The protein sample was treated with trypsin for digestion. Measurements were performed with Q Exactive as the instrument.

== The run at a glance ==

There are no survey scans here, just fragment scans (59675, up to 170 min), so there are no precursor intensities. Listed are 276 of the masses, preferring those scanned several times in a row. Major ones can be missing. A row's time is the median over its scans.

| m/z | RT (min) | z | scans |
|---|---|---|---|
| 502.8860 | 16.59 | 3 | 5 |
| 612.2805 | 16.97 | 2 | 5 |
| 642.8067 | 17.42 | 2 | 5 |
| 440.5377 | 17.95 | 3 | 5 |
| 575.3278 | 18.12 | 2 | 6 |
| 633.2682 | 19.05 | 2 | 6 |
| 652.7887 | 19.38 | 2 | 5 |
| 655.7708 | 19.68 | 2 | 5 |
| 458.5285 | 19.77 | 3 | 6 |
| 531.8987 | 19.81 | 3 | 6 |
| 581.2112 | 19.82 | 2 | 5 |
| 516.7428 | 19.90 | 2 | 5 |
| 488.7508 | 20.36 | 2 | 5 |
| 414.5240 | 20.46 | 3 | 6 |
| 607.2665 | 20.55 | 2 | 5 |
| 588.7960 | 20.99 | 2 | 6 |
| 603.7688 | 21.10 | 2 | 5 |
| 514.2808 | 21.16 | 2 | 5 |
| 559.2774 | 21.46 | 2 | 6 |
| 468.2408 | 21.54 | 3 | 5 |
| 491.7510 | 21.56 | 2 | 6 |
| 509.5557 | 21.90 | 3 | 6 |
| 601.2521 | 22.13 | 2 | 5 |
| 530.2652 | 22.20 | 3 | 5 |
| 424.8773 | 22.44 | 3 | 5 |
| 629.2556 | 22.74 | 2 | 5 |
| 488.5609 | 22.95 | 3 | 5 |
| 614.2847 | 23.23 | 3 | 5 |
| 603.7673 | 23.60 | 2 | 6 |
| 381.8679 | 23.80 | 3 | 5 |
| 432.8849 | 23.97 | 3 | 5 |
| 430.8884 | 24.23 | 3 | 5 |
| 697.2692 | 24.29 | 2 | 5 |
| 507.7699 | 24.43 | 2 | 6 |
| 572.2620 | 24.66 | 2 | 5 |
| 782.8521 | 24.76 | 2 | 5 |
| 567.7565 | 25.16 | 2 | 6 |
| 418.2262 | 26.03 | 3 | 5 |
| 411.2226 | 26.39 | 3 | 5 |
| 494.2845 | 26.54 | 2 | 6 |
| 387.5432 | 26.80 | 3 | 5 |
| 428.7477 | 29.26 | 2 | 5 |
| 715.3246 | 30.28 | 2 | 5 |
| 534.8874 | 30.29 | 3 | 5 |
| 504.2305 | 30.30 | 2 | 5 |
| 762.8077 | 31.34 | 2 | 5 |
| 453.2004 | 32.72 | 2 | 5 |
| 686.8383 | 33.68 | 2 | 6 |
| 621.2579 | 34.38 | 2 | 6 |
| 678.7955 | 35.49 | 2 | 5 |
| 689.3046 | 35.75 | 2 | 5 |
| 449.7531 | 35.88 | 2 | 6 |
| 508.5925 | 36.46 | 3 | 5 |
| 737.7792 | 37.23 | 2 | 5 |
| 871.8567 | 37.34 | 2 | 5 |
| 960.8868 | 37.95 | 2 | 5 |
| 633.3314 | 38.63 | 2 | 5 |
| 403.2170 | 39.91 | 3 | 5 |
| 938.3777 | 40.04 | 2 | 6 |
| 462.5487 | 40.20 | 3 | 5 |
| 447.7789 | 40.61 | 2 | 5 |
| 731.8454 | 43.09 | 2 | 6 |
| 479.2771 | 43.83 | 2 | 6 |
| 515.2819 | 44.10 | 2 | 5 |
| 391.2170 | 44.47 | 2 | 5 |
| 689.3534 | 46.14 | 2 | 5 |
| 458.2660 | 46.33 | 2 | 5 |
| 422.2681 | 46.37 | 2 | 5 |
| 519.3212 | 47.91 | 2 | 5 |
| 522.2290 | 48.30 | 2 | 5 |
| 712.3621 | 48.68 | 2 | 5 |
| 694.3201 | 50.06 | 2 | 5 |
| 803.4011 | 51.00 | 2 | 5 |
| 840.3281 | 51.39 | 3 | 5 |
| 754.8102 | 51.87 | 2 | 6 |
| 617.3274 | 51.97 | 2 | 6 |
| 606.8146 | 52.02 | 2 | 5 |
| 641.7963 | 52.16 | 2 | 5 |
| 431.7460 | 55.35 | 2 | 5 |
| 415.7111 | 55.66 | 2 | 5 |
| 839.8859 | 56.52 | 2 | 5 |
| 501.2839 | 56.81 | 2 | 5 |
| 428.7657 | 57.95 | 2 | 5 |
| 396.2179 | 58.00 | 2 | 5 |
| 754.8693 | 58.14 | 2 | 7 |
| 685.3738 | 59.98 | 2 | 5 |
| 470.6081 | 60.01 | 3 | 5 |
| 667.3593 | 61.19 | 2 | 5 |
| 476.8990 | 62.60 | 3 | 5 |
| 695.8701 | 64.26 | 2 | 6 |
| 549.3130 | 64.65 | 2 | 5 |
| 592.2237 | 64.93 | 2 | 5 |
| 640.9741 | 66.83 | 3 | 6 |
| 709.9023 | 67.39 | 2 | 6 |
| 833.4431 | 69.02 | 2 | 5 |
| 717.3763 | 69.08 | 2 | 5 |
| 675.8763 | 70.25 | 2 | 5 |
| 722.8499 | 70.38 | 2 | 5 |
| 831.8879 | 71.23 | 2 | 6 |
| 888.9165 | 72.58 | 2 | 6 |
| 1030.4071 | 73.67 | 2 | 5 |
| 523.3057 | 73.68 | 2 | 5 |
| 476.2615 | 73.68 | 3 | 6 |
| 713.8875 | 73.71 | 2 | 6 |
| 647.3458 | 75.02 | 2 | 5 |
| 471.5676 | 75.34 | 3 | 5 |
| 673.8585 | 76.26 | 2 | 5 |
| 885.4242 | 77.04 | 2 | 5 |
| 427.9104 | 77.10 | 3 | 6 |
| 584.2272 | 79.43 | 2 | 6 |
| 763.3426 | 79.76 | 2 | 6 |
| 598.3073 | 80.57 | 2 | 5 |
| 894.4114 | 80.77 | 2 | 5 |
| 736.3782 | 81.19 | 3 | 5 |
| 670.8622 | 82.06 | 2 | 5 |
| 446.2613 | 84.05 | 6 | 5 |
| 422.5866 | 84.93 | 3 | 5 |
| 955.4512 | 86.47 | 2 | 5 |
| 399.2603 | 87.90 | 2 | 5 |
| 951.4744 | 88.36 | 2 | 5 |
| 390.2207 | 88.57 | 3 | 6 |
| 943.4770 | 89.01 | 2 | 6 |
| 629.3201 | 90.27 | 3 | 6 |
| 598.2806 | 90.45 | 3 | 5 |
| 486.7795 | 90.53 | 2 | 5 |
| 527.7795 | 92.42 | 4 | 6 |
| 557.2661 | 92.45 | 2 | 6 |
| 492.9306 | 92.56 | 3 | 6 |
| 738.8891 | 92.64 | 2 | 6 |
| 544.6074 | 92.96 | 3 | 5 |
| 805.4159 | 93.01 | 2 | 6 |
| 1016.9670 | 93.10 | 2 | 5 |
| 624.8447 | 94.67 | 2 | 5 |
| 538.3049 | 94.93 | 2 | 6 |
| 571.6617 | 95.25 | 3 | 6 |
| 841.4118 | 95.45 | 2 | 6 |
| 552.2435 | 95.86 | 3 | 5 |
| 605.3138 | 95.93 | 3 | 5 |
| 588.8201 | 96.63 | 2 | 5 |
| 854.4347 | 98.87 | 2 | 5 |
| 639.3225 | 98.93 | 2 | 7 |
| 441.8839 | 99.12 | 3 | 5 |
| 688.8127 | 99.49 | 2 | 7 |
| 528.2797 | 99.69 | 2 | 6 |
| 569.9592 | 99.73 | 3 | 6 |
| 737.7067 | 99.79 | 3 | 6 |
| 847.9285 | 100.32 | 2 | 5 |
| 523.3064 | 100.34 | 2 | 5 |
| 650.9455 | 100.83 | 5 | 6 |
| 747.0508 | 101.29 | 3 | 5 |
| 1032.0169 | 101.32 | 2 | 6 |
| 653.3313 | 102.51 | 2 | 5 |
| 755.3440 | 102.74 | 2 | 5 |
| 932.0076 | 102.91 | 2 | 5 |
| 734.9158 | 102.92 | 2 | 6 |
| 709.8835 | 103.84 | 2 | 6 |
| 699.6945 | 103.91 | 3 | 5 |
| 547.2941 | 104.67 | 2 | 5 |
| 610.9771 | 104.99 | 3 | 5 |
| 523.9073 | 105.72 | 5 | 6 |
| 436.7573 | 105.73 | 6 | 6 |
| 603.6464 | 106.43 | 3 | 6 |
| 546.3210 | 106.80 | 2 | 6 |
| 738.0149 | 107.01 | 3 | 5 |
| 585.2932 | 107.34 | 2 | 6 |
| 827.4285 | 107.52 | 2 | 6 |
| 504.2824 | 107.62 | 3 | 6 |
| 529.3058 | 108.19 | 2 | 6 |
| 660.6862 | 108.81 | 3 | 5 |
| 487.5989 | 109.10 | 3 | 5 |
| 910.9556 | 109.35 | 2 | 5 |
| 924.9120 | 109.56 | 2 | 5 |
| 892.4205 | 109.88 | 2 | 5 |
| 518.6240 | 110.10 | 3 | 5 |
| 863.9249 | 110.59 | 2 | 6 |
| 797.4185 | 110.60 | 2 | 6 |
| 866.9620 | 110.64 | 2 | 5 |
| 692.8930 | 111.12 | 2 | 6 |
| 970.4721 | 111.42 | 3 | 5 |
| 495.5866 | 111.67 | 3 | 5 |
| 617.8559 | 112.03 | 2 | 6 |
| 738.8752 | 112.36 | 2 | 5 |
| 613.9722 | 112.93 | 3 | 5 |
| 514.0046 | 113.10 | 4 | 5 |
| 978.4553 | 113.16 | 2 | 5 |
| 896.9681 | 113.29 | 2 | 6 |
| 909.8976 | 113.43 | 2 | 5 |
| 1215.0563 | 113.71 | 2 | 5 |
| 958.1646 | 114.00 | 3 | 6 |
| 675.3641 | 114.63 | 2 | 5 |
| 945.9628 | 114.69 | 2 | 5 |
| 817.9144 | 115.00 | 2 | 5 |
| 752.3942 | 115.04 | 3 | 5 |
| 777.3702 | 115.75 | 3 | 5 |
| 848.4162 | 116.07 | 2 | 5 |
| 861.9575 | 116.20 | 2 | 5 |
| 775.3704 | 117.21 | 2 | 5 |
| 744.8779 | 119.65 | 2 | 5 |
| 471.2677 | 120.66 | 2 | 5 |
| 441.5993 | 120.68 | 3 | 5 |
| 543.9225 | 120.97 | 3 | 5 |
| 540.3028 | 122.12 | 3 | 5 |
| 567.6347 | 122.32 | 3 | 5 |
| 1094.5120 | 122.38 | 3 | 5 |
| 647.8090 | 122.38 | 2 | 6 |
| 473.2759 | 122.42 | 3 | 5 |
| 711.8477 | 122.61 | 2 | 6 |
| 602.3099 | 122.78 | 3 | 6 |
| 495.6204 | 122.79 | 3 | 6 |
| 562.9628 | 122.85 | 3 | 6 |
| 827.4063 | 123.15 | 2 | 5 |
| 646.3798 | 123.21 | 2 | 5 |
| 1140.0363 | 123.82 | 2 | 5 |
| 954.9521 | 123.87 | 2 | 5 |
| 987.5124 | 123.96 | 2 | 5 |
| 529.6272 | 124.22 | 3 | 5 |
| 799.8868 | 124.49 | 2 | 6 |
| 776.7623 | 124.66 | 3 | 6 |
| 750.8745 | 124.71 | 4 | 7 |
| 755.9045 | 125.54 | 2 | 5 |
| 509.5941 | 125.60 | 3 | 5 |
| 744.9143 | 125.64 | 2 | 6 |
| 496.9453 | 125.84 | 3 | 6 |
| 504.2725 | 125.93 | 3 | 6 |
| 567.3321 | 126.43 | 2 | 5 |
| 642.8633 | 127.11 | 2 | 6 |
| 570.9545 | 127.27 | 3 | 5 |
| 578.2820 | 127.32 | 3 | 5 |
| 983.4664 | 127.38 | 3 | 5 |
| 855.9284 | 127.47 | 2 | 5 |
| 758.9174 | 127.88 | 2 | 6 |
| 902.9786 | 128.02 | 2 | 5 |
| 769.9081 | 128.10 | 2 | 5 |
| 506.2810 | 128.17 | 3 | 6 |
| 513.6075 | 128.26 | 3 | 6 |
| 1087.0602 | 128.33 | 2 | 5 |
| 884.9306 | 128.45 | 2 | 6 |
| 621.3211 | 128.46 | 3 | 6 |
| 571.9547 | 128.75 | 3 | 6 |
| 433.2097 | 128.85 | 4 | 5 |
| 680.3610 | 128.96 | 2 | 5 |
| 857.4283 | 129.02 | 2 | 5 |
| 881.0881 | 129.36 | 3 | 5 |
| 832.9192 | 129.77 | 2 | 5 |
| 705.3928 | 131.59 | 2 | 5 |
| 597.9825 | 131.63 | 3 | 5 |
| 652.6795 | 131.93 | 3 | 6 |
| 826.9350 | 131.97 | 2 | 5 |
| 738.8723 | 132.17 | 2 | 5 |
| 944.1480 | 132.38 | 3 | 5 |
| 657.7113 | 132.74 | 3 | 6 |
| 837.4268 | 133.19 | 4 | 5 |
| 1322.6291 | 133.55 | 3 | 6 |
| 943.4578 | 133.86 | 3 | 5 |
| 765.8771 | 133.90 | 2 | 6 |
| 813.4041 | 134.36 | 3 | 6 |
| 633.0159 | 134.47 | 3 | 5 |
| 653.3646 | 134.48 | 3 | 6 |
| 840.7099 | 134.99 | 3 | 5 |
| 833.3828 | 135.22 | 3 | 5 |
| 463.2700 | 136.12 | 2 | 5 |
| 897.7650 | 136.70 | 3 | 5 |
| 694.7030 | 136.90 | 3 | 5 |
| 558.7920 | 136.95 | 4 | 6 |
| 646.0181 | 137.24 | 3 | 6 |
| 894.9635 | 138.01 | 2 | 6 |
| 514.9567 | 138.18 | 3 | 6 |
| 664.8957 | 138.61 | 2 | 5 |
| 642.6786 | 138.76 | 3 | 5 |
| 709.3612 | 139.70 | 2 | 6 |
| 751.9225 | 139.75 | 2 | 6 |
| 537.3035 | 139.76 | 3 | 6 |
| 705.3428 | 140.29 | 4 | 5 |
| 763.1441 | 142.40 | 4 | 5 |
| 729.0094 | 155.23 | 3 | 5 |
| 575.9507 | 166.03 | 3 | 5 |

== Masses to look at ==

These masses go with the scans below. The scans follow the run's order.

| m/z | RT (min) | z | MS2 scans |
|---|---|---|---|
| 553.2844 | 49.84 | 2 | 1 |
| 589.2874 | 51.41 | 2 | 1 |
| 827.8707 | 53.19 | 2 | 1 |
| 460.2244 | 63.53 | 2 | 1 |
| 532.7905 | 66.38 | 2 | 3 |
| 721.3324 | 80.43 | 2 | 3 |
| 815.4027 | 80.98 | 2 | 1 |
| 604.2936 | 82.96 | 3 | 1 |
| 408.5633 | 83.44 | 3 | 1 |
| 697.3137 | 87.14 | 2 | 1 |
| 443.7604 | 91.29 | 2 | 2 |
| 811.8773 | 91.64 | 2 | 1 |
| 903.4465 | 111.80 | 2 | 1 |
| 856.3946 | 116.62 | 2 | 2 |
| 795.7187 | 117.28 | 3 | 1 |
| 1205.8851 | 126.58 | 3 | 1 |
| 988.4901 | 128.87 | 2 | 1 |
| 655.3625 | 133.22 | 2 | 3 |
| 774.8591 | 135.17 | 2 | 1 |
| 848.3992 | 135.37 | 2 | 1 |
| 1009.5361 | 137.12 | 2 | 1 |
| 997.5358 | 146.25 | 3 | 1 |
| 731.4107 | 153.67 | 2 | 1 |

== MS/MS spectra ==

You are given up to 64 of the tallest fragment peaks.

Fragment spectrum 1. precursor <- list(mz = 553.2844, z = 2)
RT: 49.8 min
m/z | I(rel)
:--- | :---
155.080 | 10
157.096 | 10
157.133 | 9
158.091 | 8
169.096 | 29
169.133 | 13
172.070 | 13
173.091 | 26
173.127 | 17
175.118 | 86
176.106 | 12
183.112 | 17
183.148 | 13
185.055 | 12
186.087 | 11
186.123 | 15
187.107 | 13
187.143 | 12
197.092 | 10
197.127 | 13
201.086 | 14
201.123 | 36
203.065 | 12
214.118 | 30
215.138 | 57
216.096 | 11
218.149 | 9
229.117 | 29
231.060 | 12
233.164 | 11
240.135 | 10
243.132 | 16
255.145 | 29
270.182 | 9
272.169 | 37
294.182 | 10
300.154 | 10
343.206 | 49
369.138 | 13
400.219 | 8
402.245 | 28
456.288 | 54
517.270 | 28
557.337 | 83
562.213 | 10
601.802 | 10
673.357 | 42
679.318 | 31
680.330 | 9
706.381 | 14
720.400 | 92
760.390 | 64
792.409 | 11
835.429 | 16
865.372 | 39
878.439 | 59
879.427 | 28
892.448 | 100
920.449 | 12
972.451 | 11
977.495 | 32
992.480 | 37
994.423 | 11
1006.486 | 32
Best match: VNGDYTLAPR
P(correct): 99%
Ions assigned:
158.091,y1-NH3
169.096,AP internal
172.070,NG internal
175.118,y1
186.123,a2
187.143,TL-CO internal
197.092,b2-NH3
197.127,TL-H2O internal
214.118,b2
215.138,TL internal
255.145,y2-NH3
272.169,y2
343.206,y3
369.138,b4-NH3
456.288,y4
557.337,y5
720.400,y6
835.429,y7
892.448,y8
1006.486,y9

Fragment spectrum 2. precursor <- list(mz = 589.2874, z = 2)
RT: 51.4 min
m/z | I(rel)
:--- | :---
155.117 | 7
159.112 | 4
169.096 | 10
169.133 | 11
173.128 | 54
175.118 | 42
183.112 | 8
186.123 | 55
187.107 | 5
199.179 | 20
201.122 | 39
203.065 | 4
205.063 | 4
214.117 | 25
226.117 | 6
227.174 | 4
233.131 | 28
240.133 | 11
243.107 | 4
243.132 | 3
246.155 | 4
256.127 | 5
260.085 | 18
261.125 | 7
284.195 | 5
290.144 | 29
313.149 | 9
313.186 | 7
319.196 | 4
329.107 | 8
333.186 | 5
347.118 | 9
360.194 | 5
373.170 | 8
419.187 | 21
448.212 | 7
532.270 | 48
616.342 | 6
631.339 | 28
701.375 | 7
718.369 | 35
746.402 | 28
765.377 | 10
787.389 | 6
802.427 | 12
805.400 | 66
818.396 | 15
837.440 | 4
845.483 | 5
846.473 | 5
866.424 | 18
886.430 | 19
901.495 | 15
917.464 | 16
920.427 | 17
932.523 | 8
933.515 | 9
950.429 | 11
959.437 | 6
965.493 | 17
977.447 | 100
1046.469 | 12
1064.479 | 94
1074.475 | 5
Best match: LSGDSSVLEDR
P(correct): 99%
Ions assigned:
159.112,SV-CO internal
169.096,SV-H2O internal
173.128,a2
175.118,y1
183.112,b2-H2O
187.107,SV internal
201.122,b2
203.065,DS internal
240.133,b3-H2O
243.132,LE internal
260.085,SGD internal
290.144,y2
347.118,SGDS internal
373.170,b4
419.187,y3
532.270,y4
631.339,y5
718.369,y6
787.389,y7-H2O
805.400,y7
920.427,y8
959.437,y9-H2O
977.447,y9
1046.469,y10-H2O
1064.479,y10

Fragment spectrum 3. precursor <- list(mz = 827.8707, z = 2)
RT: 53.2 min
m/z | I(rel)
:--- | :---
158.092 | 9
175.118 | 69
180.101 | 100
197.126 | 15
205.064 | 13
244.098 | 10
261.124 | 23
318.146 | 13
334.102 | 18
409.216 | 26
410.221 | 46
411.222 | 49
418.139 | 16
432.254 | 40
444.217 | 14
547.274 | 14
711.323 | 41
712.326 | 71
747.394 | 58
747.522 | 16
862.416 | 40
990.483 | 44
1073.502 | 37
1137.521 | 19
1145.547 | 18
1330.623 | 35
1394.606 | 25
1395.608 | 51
Best match: LM[Oxidation]GEAM[Oxidation]QDSIDSAVR
P(correct): 99%
Ions assigned:
158.092,y1-NH3
175.118,y1
197.126,b2-CH4SO
261.124,b2
318.146,b3
334.102,M[Oxidation]GE internal
432.254,y4
547.274,y5
747.394,y7
862.416,y8
990.483,y9
1137.521,y10
1394.606,y13

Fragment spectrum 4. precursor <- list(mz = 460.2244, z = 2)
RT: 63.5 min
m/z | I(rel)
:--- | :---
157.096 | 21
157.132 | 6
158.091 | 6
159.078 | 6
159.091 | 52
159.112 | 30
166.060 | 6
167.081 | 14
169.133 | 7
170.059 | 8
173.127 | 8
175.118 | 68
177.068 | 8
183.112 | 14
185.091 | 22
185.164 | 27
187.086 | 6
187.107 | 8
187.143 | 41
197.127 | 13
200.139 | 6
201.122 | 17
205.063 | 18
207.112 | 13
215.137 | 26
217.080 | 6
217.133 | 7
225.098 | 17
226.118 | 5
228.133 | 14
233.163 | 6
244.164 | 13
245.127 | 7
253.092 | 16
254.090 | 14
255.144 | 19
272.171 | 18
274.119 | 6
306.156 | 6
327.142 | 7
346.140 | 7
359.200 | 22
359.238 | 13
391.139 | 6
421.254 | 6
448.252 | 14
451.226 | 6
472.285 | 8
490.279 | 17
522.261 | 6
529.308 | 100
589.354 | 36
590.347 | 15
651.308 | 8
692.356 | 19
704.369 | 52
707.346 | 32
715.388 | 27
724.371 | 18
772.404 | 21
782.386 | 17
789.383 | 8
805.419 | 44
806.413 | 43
Best match: M[Oxidation]GWGLSPR
P(correct): 99%
Ions assigned:
158.091,y1-NH3
159.091,imm(W)
175.118,y1
177.068,a2
205.063,b2
228.133,y4-NH3++
255.144,y2-NH3
272.171,y2
327.142,b3-CH4SO
359.200,y3
391.139,b3
472.285,y4
529.308,y5
715.388,y6
772.404,y7

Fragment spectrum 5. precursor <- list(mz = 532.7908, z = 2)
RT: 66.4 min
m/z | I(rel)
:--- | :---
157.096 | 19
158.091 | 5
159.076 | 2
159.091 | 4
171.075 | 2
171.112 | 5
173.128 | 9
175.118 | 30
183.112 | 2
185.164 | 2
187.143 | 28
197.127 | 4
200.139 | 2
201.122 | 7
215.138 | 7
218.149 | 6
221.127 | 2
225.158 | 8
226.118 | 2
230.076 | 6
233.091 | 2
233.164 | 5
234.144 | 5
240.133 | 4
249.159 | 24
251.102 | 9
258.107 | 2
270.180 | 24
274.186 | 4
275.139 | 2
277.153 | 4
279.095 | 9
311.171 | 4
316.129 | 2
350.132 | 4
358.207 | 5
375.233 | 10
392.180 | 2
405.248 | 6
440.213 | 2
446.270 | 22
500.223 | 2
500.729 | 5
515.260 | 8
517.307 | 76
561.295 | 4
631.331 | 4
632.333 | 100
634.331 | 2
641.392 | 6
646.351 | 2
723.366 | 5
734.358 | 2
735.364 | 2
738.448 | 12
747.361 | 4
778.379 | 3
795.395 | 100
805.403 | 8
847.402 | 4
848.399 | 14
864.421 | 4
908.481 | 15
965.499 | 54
Best match: VGLYDAATVR
P(correct): 99%
Ions assigned:
157.096,b2
158.091,y1-NH3
171.112,GL internal
173.128,TV-CO internal
175.118,y1
183.112,TV-H2O internal
201.122,TV internal
249.159,LY-CO internal
251.102,YD-CO internal
258.107,DAA internal
270.180,b3
274.186,y2
277.153,LY internal
279.095,YD internal
350.132,YDA internal
358.207,y3-NH3
375.233,y3
392.180,LYD internal
446.270,y4
517.307,y5
632.333,y6
795.395,y7
908.481,y8
965.499,y9

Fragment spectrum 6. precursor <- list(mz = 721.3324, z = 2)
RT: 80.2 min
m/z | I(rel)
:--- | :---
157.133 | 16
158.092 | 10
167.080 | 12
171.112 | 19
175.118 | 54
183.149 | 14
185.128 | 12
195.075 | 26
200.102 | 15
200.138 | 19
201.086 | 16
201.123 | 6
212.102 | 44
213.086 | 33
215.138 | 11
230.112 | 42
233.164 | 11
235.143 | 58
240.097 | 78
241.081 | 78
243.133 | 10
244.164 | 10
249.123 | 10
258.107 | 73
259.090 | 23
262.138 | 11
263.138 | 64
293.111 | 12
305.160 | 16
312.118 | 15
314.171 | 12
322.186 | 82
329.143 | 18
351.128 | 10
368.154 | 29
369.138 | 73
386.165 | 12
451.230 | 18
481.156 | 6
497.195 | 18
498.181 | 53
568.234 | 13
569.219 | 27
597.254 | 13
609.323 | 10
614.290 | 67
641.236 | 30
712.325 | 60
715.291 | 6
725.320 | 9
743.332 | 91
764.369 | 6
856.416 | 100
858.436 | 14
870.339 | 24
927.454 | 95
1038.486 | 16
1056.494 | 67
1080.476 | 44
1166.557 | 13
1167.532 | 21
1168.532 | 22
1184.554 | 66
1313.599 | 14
Best match: QEQEALEYEFR
P(correct): 99%
Ions assigned:
157.133,AL-CO internal
158.092,y1-NH3
175.118,y1
185.128,AL internal
201.086,EA internal
215.138,LE-CO internal
230.112,a2
240.097,b2-H2O
241.081,b2-NH3
243.133,LE internal
258.107,b2
293.111,EY internal
305.160,y2-NH3
314.171,EAL internal
322.186,y2
329.143,QEA internal
368.154,b3-H2O
369.138,b3-NH3
386.165,b3
451.230,y3
497.195,b4-H2O
498.181,b4-NH3
568.234,b5-H2O
569.219,b5-NH3
614.290,y4
712.325,precursor-H2O++
725.320,y5-H2O
743.332,y5
856.416,y6
927.454,y7
1038.486,y8-H2O
1056.494,y8
1167.532,y9-NH3
1168.532,y9-NH3 isotope
1184.554,y9
1313.599,y10

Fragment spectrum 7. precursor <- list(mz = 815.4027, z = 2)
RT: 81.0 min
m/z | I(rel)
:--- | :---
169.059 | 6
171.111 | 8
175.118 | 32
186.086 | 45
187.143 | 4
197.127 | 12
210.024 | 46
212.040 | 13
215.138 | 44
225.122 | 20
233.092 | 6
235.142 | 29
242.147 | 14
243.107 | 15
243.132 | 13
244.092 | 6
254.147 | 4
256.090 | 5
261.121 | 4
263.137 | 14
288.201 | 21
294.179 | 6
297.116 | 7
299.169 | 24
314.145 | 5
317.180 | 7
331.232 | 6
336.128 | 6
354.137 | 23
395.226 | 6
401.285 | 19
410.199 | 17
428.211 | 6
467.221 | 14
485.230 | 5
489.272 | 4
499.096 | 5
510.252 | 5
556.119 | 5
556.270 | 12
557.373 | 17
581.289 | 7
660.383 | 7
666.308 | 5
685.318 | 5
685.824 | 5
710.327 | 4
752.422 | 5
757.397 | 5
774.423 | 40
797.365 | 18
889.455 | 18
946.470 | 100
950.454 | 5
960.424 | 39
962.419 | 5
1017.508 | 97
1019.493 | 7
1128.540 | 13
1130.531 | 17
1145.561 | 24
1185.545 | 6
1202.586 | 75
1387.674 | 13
Best match: ELGQGQAGDNCGVLLR
P(correct): 99%
Ions assigned:
171.111,LG internal
175.118,y1
186.086,GQ internal
215.138,a2
225.122,b2-H2O
243.107,GQG internal
243.132,b2
244.092,AGD internal
288.201,y2
299.169,LGQ internal
314.145,QGQ internal
401.285,y3
410.199,b4-H2O
428.211,b4
467.221,b5-H2O
485.230,b5
557.373,y5
660.383,y6
685.824,y14-NH3++
757.397,y7-NH3
774.423,y7
889.455,y8
946.470,y9
1017.508,y10
1128.540,y11-NH3
1145.561,y11
1202.586,y12
1387.674,y14

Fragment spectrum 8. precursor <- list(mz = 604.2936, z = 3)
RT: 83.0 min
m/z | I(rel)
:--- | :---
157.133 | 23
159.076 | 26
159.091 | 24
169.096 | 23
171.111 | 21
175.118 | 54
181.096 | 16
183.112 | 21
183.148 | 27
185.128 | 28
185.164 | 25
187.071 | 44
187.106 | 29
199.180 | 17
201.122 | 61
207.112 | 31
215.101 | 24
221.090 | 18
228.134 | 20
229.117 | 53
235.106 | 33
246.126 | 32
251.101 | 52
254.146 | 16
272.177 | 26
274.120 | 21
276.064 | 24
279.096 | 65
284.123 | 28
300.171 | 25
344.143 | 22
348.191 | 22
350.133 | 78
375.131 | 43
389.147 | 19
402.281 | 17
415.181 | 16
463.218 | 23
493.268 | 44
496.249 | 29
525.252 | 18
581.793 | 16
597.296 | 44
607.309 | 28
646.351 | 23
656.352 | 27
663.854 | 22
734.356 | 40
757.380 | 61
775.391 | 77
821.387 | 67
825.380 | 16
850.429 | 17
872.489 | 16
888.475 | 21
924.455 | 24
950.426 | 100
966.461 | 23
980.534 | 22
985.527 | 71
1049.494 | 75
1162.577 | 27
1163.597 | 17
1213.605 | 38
Best match: ADIDYALVESHTTYGR
P(correct): 99%
Ions assigned:
159.076,a2
175.118,y1
187.071,b2
344.143,DID internal
348.191,YAL internal
350.133,DYA internal
415.181,b4
463.218,IDYA internal
496.249,y4
525.252,y9++
581.793,y10++
597.296,y5
734.356,y6
821.387,y7
950.426,y8
1049.494,y9
1162.577,y10

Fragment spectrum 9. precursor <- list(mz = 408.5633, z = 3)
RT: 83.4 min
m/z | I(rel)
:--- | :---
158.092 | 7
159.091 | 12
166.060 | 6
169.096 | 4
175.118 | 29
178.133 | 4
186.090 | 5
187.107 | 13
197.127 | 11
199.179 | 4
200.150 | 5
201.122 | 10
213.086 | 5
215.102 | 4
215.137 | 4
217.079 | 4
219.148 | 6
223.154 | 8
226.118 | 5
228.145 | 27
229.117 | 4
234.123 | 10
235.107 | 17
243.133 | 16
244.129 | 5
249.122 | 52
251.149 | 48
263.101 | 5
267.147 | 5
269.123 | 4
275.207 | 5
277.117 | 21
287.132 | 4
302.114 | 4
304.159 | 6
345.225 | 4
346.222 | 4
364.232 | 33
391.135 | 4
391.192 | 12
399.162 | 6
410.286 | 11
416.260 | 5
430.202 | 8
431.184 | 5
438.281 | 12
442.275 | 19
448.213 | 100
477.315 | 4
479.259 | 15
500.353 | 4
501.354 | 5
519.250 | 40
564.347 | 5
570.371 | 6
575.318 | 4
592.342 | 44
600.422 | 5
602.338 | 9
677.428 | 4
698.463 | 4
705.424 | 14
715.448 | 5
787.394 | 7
Best match: LHLIDLAGSER
P(correct): 99%
Ions assigned:
158.092,y1-NH3
175.118,y1
201.122,ID-CO internal
217.079,SE internal
223.154,a2
229.117,ID internal
251.149,b2
287.132,y2-NH3
304.159,y2
346.222,b3-H2O
364.232,b3
391.192,y3
430.202,y4-H2O
431.184,y4-NH3
448.213,y4
477.315,b4
479.259,HLID internal
519.250,y5
564.347,a5
592.342,b5
677.428,a6
705.424,b6

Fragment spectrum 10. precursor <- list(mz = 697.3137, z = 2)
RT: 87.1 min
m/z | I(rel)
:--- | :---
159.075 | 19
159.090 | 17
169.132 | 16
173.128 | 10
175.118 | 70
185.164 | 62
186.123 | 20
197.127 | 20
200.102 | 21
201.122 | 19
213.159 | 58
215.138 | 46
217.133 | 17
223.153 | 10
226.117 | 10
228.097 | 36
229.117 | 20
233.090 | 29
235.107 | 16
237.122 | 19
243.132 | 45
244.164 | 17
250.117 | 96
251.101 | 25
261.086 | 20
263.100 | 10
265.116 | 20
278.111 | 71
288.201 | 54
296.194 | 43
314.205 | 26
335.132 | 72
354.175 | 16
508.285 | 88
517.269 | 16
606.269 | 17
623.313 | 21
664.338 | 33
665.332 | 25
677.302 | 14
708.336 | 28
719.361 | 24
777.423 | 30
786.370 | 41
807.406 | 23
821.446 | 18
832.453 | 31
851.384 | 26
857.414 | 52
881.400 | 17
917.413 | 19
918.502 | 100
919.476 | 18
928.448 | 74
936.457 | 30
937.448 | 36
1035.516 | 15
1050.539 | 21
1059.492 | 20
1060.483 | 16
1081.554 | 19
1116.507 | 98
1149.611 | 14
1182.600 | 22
Best match: NYGMAAYDGYIR
P(correct): 99%
Ions assigned:
175.118,y1
250.117,a2
261.086,b2-NH3
278.111,b2
288.201,y2
335.132,b3
508.285,y4
623.313,y5
786.370,y6
857.414,y7
928.448,y8
1059.492,y9
1116.507,y10

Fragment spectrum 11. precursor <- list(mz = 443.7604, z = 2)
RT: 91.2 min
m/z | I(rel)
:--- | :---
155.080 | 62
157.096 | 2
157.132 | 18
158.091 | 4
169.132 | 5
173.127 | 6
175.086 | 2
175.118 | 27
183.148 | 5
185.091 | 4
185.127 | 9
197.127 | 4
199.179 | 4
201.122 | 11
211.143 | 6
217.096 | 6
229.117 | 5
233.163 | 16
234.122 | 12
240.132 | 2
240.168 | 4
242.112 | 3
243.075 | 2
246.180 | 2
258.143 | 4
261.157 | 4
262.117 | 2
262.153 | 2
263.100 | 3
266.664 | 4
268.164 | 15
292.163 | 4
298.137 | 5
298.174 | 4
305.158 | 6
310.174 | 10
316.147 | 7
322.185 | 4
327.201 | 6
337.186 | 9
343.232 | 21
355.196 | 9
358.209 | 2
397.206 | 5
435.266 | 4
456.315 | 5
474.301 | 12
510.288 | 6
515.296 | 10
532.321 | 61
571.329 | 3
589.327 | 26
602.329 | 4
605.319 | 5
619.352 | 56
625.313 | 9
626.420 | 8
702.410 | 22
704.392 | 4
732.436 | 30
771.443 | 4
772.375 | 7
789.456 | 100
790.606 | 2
Best match: PGISPLFR
P(correct): 99%
Ions assigned:
155.080,b2
157.096,SP-CO internal
158.091,y1-NH3
173.127,IS-CO internal
175.118,y1
183.148,PL-CO internal
185.091,SP internal
201.122,IS internal
211.143,PL internal
233.163,LF-CO internal
240.132,GIS-H2O internal
240.168,a3
258.143,GIS internal
261.157,LF internal
266.664,y4++
268.164,b3
298.174,ISP internal
305.158,y2-NH3
322.185,y2
327.201,a4
337.186,b4-H2O
355.196,b4
358.209,y6-NH3++
435.266,y3
515.296,y4-NH3
532.321,y4
602.329,y5-NH3
619.352,y5
732.436,y6
771.443,y7-H2O
789.456,y7

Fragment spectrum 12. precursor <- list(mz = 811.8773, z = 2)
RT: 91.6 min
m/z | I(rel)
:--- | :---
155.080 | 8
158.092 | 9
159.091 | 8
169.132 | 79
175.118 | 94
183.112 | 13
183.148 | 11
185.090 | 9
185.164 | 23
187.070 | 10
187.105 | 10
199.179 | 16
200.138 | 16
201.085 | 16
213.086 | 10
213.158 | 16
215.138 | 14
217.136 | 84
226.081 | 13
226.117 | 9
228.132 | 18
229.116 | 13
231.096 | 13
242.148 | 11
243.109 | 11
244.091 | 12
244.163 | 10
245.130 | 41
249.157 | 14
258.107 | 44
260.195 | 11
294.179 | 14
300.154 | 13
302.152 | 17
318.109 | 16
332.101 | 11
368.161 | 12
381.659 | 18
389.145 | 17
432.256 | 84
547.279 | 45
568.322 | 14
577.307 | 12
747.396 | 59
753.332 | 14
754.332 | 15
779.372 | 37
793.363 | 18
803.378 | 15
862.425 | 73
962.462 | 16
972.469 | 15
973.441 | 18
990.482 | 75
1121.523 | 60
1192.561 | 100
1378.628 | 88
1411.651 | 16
Relative to scan 3, the neutral mass is about 31.99 Da lighter. Recurring here: scan 3's y1, y4, y5, y7, y8 and y9.
Best match: LMGEAMQDSIDSAVR
P(correct): 99%
Ions assigned:
158.092,y1-NH3
175.118,y1
187.070,GE internal
201.085,EA internal
217.136,a2
229.116,ID internal
244.091,QD internal
245.130,b2
258.107,GEA internal
302.152,b3
318.109,MGE internal
389.145,MGEA internal
432.256,y4
547.279,y5
747.396,y7
862.425,y8
972.469,y9-H2O
990.482,y9
1121.523,y10
1192.561,y11
1378.628,y13

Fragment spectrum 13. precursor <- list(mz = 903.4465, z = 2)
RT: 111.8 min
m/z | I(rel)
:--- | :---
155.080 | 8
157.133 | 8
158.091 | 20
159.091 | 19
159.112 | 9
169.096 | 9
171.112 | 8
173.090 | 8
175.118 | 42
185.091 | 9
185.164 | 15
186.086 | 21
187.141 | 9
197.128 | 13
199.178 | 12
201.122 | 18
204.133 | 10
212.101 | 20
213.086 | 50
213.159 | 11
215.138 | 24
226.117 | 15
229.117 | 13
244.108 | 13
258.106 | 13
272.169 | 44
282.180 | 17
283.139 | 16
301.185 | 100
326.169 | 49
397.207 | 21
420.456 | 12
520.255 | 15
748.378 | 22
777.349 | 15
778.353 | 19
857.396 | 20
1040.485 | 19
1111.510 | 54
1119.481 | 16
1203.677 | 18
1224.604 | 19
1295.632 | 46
Best match: NAPDLALAYEHYFPGK
P(correct): 99%
Ions assigned:
158.091,a2
186.086,b2
204.133,y2
283.139,b3
301.185,y3
326.169,PDL internal
397.207,APDL internal
748.378,y6
1040.485,y8
1111.510,y9
1224.604,y10
1295.632,y11

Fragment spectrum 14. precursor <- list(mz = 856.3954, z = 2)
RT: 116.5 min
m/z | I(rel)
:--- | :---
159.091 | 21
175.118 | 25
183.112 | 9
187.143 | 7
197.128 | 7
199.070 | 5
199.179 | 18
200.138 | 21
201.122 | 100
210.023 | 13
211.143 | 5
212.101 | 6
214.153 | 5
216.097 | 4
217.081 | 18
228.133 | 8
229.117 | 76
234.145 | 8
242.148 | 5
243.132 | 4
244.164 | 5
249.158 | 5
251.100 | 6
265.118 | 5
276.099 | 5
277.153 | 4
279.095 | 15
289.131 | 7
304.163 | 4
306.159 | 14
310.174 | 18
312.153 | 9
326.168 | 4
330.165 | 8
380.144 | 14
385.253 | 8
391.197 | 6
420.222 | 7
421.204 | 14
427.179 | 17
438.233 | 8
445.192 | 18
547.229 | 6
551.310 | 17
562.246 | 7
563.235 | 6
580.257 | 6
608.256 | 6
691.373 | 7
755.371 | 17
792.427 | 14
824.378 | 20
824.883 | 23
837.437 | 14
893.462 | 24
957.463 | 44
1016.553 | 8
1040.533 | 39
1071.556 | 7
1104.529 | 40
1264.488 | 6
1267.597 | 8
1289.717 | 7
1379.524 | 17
Best match: ELSDYFTTGM[Oxidation]LQYK
P(correct): 99%
Ions assigned:
243.132,b2
310.174,y2
312.153,b3-H2O
330.165,b3
420.222,y3-H2O
421.204,y3-NH3
427.179,b4-H2O
438.233,y3
445.192,b4
551.310,y4
580.257,a5
608.256,b5
691.373,y6-CH4SO
755.371,y6
893.462,y8-CH4SO
957.463,y8
1040.533,y9-CH4SO
1104.529,y9
1267.597,y10

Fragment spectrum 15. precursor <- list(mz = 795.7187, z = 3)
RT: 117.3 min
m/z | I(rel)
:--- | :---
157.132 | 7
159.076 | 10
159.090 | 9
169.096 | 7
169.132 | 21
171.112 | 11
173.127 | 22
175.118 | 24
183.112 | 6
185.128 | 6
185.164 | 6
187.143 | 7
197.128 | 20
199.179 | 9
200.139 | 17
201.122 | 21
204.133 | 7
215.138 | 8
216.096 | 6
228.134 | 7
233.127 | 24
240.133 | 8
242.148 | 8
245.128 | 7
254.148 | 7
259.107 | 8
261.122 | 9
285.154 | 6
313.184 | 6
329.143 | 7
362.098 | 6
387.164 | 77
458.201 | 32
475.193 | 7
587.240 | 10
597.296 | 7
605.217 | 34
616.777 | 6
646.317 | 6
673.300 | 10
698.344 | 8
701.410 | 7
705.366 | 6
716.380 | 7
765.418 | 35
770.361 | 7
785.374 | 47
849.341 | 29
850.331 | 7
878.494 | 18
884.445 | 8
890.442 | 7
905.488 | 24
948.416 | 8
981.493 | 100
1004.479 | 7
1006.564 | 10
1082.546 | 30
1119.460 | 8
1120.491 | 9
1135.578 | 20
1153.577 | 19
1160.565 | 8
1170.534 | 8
Best match: PYNDDPFVGNLATPVSTSSFTR
P(correct): 99%
Ions assigned:
175.118,y1
233.127,a2
261.122,b2
285.154,GNL internal
597.296,y5
605.217,b5
698.344,y6
785.374,y7
849.341,b7
884.445,y8
948.416,b8
981.493,y9
1082.546,y10
1119.460,b10
1135.578,y11-H2O
1153.577,y11

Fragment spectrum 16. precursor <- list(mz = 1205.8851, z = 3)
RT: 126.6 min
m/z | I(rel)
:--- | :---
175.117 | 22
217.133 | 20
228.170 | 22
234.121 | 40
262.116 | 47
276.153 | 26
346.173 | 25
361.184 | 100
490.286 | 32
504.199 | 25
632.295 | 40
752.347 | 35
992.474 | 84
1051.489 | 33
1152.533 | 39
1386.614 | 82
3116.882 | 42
Best match: NFVKPDQYPFTSAAGLEYDSGNYDALM[Oxidation]DTLEK
P(correct): 60%
Competing matches: other (40%)
Ions assigned:
228.170,VK internal
234.121,a2
262.116,b2
276.153,y2
346.173,PFT internal
361.184,b3
490.286,y4
752.347,y6
992.474,b8
1051.489,y9

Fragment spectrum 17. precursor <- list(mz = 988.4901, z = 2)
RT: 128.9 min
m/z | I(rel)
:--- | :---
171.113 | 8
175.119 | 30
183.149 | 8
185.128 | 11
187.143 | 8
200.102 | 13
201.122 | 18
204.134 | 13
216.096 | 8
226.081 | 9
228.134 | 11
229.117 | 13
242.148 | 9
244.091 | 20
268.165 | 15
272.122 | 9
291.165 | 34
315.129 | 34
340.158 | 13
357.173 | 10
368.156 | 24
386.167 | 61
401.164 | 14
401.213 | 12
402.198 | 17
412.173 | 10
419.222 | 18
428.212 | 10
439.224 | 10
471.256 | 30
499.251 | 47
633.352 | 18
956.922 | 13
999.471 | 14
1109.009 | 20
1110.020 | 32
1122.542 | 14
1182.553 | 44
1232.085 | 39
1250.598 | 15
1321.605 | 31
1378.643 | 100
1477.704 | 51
Best match: AAGADIVGAEDLMETIQSGK
P(correct): 98%
Ions assigned:
200.102,b3
201.122,DI-CO internal
204.134,y2
216.096,QS internal
228.134,VGA internal
229.117,DI internal
242.148,IQ internal
244.091,GAD internal
291.165,y3
315.129,AGAD internal
357.173,GADI internal
368.156,b5-H2O
386.167,b5
401.213,y4-H2O
402.198,y4-NH3
419.222,y4
471.256,a6
499.251,b6
633.352,y6
1250.598,y11
1321.605,y12
1378.643,y13
1477.704,y14

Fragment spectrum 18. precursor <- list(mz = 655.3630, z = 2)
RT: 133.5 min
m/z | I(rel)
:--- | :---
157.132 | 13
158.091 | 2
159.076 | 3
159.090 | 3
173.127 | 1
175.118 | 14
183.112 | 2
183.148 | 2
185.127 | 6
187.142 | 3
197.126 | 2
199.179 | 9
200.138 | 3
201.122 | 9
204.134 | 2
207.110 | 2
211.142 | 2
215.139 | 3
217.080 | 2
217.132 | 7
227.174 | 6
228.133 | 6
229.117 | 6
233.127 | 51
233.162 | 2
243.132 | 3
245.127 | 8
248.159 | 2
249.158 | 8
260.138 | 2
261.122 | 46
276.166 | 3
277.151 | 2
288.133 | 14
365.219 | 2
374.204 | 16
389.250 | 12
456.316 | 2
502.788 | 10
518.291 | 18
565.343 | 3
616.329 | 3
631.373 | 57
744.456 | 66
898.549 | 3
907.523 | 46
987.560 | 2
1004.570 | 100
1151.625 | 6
Best match: ASFPYILELTR
P(correct): 99%
Ions assigned:
158.091,y1-NH3
159.076,b2
175.118,y1
187.142,LT-CO internal
197.126,LT-H2O internal
199.179,IL-CO internal
215.139,LT internal
217.132,FP-CO internal
227.174,IL internal
233.127,PY-CO internal
243.132,LE internal
245.127,FP internal
249.158,YI-CO internal
261.122,PY internal
276.166,y2
277.151,YI internal
288.133,b3-H2O
374.204,PYI internal
389.250,y3
502.788,y8++
518.291,y4
616.329,PYILE internal
631.373,y5
744.456,y6
907.523,y7
1004.570,y8
1151.625,y9

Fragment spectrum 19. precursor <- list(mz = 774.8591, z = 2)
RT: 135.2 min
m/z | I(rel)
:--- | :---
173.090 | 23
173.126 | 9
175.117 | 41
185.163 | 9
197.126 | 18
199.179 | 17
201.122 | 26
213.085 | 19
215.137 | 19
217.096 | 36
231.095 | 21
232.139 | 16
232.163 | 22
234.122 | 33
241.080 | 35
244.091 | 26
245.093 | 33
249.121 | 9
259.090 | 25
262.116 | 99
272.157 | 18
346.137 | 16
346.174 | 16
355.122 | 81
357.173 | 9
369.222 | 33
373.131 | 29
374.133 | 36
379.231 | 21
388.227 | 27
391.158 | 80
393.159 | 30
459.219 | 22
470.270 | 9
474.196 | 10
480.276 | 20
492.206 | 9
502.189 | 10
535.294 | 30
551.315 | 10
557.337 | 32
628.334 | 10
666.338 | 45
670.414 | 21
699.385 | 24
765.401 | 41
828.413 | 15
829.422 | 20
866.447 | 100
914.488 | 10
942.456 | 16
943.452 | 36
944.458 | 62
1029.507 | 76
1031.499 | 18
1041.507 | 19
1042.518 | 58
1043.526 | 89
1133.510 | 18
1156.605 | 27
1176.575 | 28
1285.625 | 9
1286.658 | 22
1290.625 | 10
Best match: EENFYTVMFGVGR
P(correct): 99%
Ions assigned:
175.117,y1
231.095,a2
232.139,y2
241.080,b2-H2O
259.090,b2
355.122,b3-H2O
373.131,b3
388.227,y4
391.158,ENF internal
502.189,b4-H2O
535.294,y5
666.338,y6
765.401,y7
866.447,y8
1029.507,y9
1176.575,y10
1290.625,y11

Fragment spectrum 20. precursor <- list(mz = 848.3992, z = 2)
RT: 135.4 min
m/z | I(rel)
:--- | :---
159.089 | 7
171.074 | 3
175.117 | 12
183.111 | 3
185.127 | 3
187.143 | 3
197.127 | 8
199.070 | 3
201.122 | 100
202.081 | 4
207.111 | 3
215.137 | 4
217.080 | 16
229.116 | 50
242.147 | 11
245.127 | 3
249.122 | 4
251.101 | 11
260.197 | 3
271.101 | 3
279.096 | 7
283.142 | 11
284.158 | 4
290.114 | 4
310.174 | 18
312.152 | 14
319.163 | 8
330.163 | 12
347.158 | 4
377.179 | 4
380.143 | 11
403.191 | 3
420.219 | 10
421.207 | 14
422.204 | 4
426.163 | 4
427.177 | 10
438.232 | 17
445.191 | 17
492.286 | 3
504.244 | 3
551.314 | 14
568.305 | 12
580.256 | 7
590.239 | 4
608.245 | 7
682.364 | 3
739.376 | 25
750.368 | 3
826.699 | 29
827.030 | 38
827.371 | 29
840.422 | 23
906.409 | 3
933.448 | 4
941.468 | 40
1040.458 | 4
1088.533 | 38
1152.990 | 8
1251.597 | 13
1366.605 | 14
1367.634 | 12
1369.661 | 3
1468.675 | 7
Relative to scan 14, the neutral mass is about 15.99 Da lighter. Recurring here: that scan's b3, b4, b5, y2, y3 and y4. Moved by the same mass: scan 14's y6 to 739.376, y8 to 941.468, y9 to 1088.533, y10 to 1251.597.
Best match: ELSDYFTTGMLQYK
P(correct): 85%
Competing matches: ESLDYFTTGMLQYK (15%)
These differ by one swap of neighbours.
Ions assigned (first sequence):
215.137,a2
290.114,TGM internal
310.174,y2
312.152,b3-H2O
330.163,b3
420.219,y3-H2O
421.207,y3-NH3
426.163,DYF internal
427.177,b4-H2O
438.232,y3
445.191,b4
551.314,y4
580.256,a5
590.239,b5-H2O
608.245,b5
739.376,y6
840.422,y7
941.468,y8
1088.533,y9
1251.597,y10

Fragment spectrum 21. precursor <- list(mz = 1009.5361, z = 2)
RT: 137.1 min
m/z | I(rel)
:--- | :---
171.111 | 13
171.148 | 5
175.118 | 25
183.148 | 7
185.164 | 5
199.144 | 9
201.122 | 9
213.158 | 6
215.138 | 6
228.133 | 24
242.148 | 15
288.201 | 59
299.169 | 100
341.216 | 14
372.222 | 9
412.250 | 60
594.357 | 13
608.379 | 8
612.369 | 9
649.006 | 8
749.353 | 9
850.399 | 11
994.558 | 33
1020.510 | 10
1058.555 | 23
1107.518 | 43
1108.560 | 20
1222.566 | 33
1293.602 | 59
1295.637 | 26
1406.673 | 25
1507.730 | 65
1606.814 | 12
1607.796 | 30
Best match: AVQLVTLADSGITSMQDLR
P(correct): 99%
Ions assigned:
171.111,b2
175.118,y1
185.164,LV-CO internal
201.122,VT internal
213.158,LV internal
215.138,TL internal
228.133,VQ internal
242.148,QL internal
288.201,y2
299.169,b3
341.216,VQL internal
412.250,b4
594.357,b6-H2O
612.369,b6
749.353,y6
850.399,y7
1020.510,y9
1222.566,y11
1293.602,y12
1406.673,y13
1507.730,y14
1606.814,y15

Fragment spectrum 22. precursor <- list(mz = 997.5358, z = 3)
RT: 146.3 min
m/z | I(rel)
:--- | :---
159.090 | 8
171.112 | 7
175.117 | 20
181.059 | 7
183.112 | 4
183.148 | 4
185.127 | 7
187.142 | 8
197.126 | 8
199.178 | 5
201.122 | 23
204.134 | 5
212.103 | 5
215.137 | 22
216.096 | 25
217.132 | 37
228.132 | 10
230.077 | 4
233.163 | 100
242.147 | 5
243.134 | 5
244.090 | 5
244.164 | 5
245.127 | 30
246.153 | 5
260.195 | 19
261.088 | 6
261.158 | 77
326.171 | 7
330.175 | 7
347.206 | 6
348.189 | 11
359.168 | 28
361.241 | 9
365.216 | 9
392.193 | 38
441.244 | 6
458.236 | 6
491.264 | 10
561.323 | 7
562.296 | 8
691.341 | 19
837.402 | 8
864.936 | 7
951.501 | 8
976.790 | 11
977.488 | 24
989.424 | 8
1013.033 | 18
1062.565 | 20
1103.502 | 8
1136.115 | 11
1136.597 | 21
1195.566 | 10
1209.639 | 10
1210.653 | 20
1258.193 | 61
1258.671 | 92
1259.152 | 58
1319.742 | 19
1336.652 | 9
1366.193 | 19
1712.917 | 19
Best match: FLSQPFFVAEIFTGSPGK[Methyl]YVSLAETIK
P(correct): 30%
Competing matches: other (70%)
Ions assigned:
233.163,a2
260.195,y2
261.158,b2
330.175,b3-H2O
348.189,b3
361.241,y3
392.193,PFF internal
458.236,b4-H2O
491.264,PFFV internal
561.323,y5
562.296,PFFVA internal
691.341,PFFVAE internal
1013.033,y19++
1062.565,y20++
1136.115,y21++
1209.639,y22++
1319.742,y12
1366.193,b25++

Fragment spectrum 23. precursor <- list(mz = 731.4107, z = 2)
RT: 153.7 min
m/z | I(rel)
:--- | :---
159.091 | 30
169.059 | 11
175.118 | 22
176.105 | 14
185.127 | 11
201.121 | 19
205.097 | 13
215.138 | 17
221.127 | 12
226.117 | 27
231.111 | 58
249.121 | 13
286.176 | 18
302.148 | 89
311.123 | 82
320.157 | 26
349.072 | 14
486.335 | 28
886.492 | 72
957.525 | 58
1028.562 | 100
Best match: FTALAAGEVDVLVR with an M+1 precursor
P(correct): 99%
Ions assigned:
175.118,y1
185.127,AL internal
221.127,a2
231.111,b2-H2O
249.121,b2
286.176,TAL internal
302.148,b3-H2O
320.157,b3
486.335,y4
886.492,y8
957.525,y9
1028.562,y10

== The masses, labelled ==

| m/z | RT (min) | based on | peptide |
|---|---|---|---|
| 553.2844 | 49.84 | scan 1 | VNGDYTLAPR |
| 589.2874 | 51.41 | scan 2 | LSGDSSVLEDR |
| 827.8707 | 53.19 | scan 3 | LM[Oxidation]GEAM[Oxidation]QDSIDSAVR |
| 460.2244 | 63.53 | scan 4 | M[Oxidation]GWGLSPR |
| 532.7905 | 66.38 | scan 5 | VGLYDAATVR |
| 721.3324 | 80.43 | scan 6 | QEQEALEYEFR |
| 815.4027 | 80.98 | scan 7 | ELGQGQAGDNCGVLLR |
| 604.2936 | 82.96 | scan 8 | ADIDYALVESHTTYGR |
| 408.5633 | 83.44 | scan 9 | LHLIDLAGSER |
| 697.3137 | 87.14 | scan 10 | NYGMAAYDGYIR |
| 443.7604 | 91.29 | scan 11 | PGISPLFR |
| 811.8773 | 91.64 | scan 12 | LMGEAMQDSIDSAVR |
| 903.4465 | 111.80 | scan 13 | NAPDLALAYEHYFPGK |
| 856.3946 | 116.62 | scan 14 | ELSDYFTTGM[Oxidation]LQYK |
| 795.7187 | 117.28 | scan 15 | PYNDDPFVGNLATPVSTSSFTR |
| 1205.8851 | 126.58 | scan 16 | NFVKPDQYPFTSAAGLEYDSGNYDALM[Oxidation]DTLEK (uncertain) |
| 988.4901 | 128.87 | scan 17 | AAGADIVGAEDLMETIQSGK |
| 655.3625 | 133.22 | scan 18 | ASFPYILELTR |
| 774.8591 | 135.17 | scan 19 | EENFYTVMFGVGR |
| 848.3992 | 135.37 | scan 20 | ELSDYFTTGMLQYK |
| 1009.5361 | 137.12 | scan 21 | AVQLVTLADSGITSMQDLR |
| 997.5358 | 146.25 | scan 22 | FLSQPFFVAEIFTGSPGK[Methyl]YVSLAETIK (only a guess) |
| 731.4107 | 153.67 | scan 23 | FTALAAGEVDVLVR with an M+1 precursor |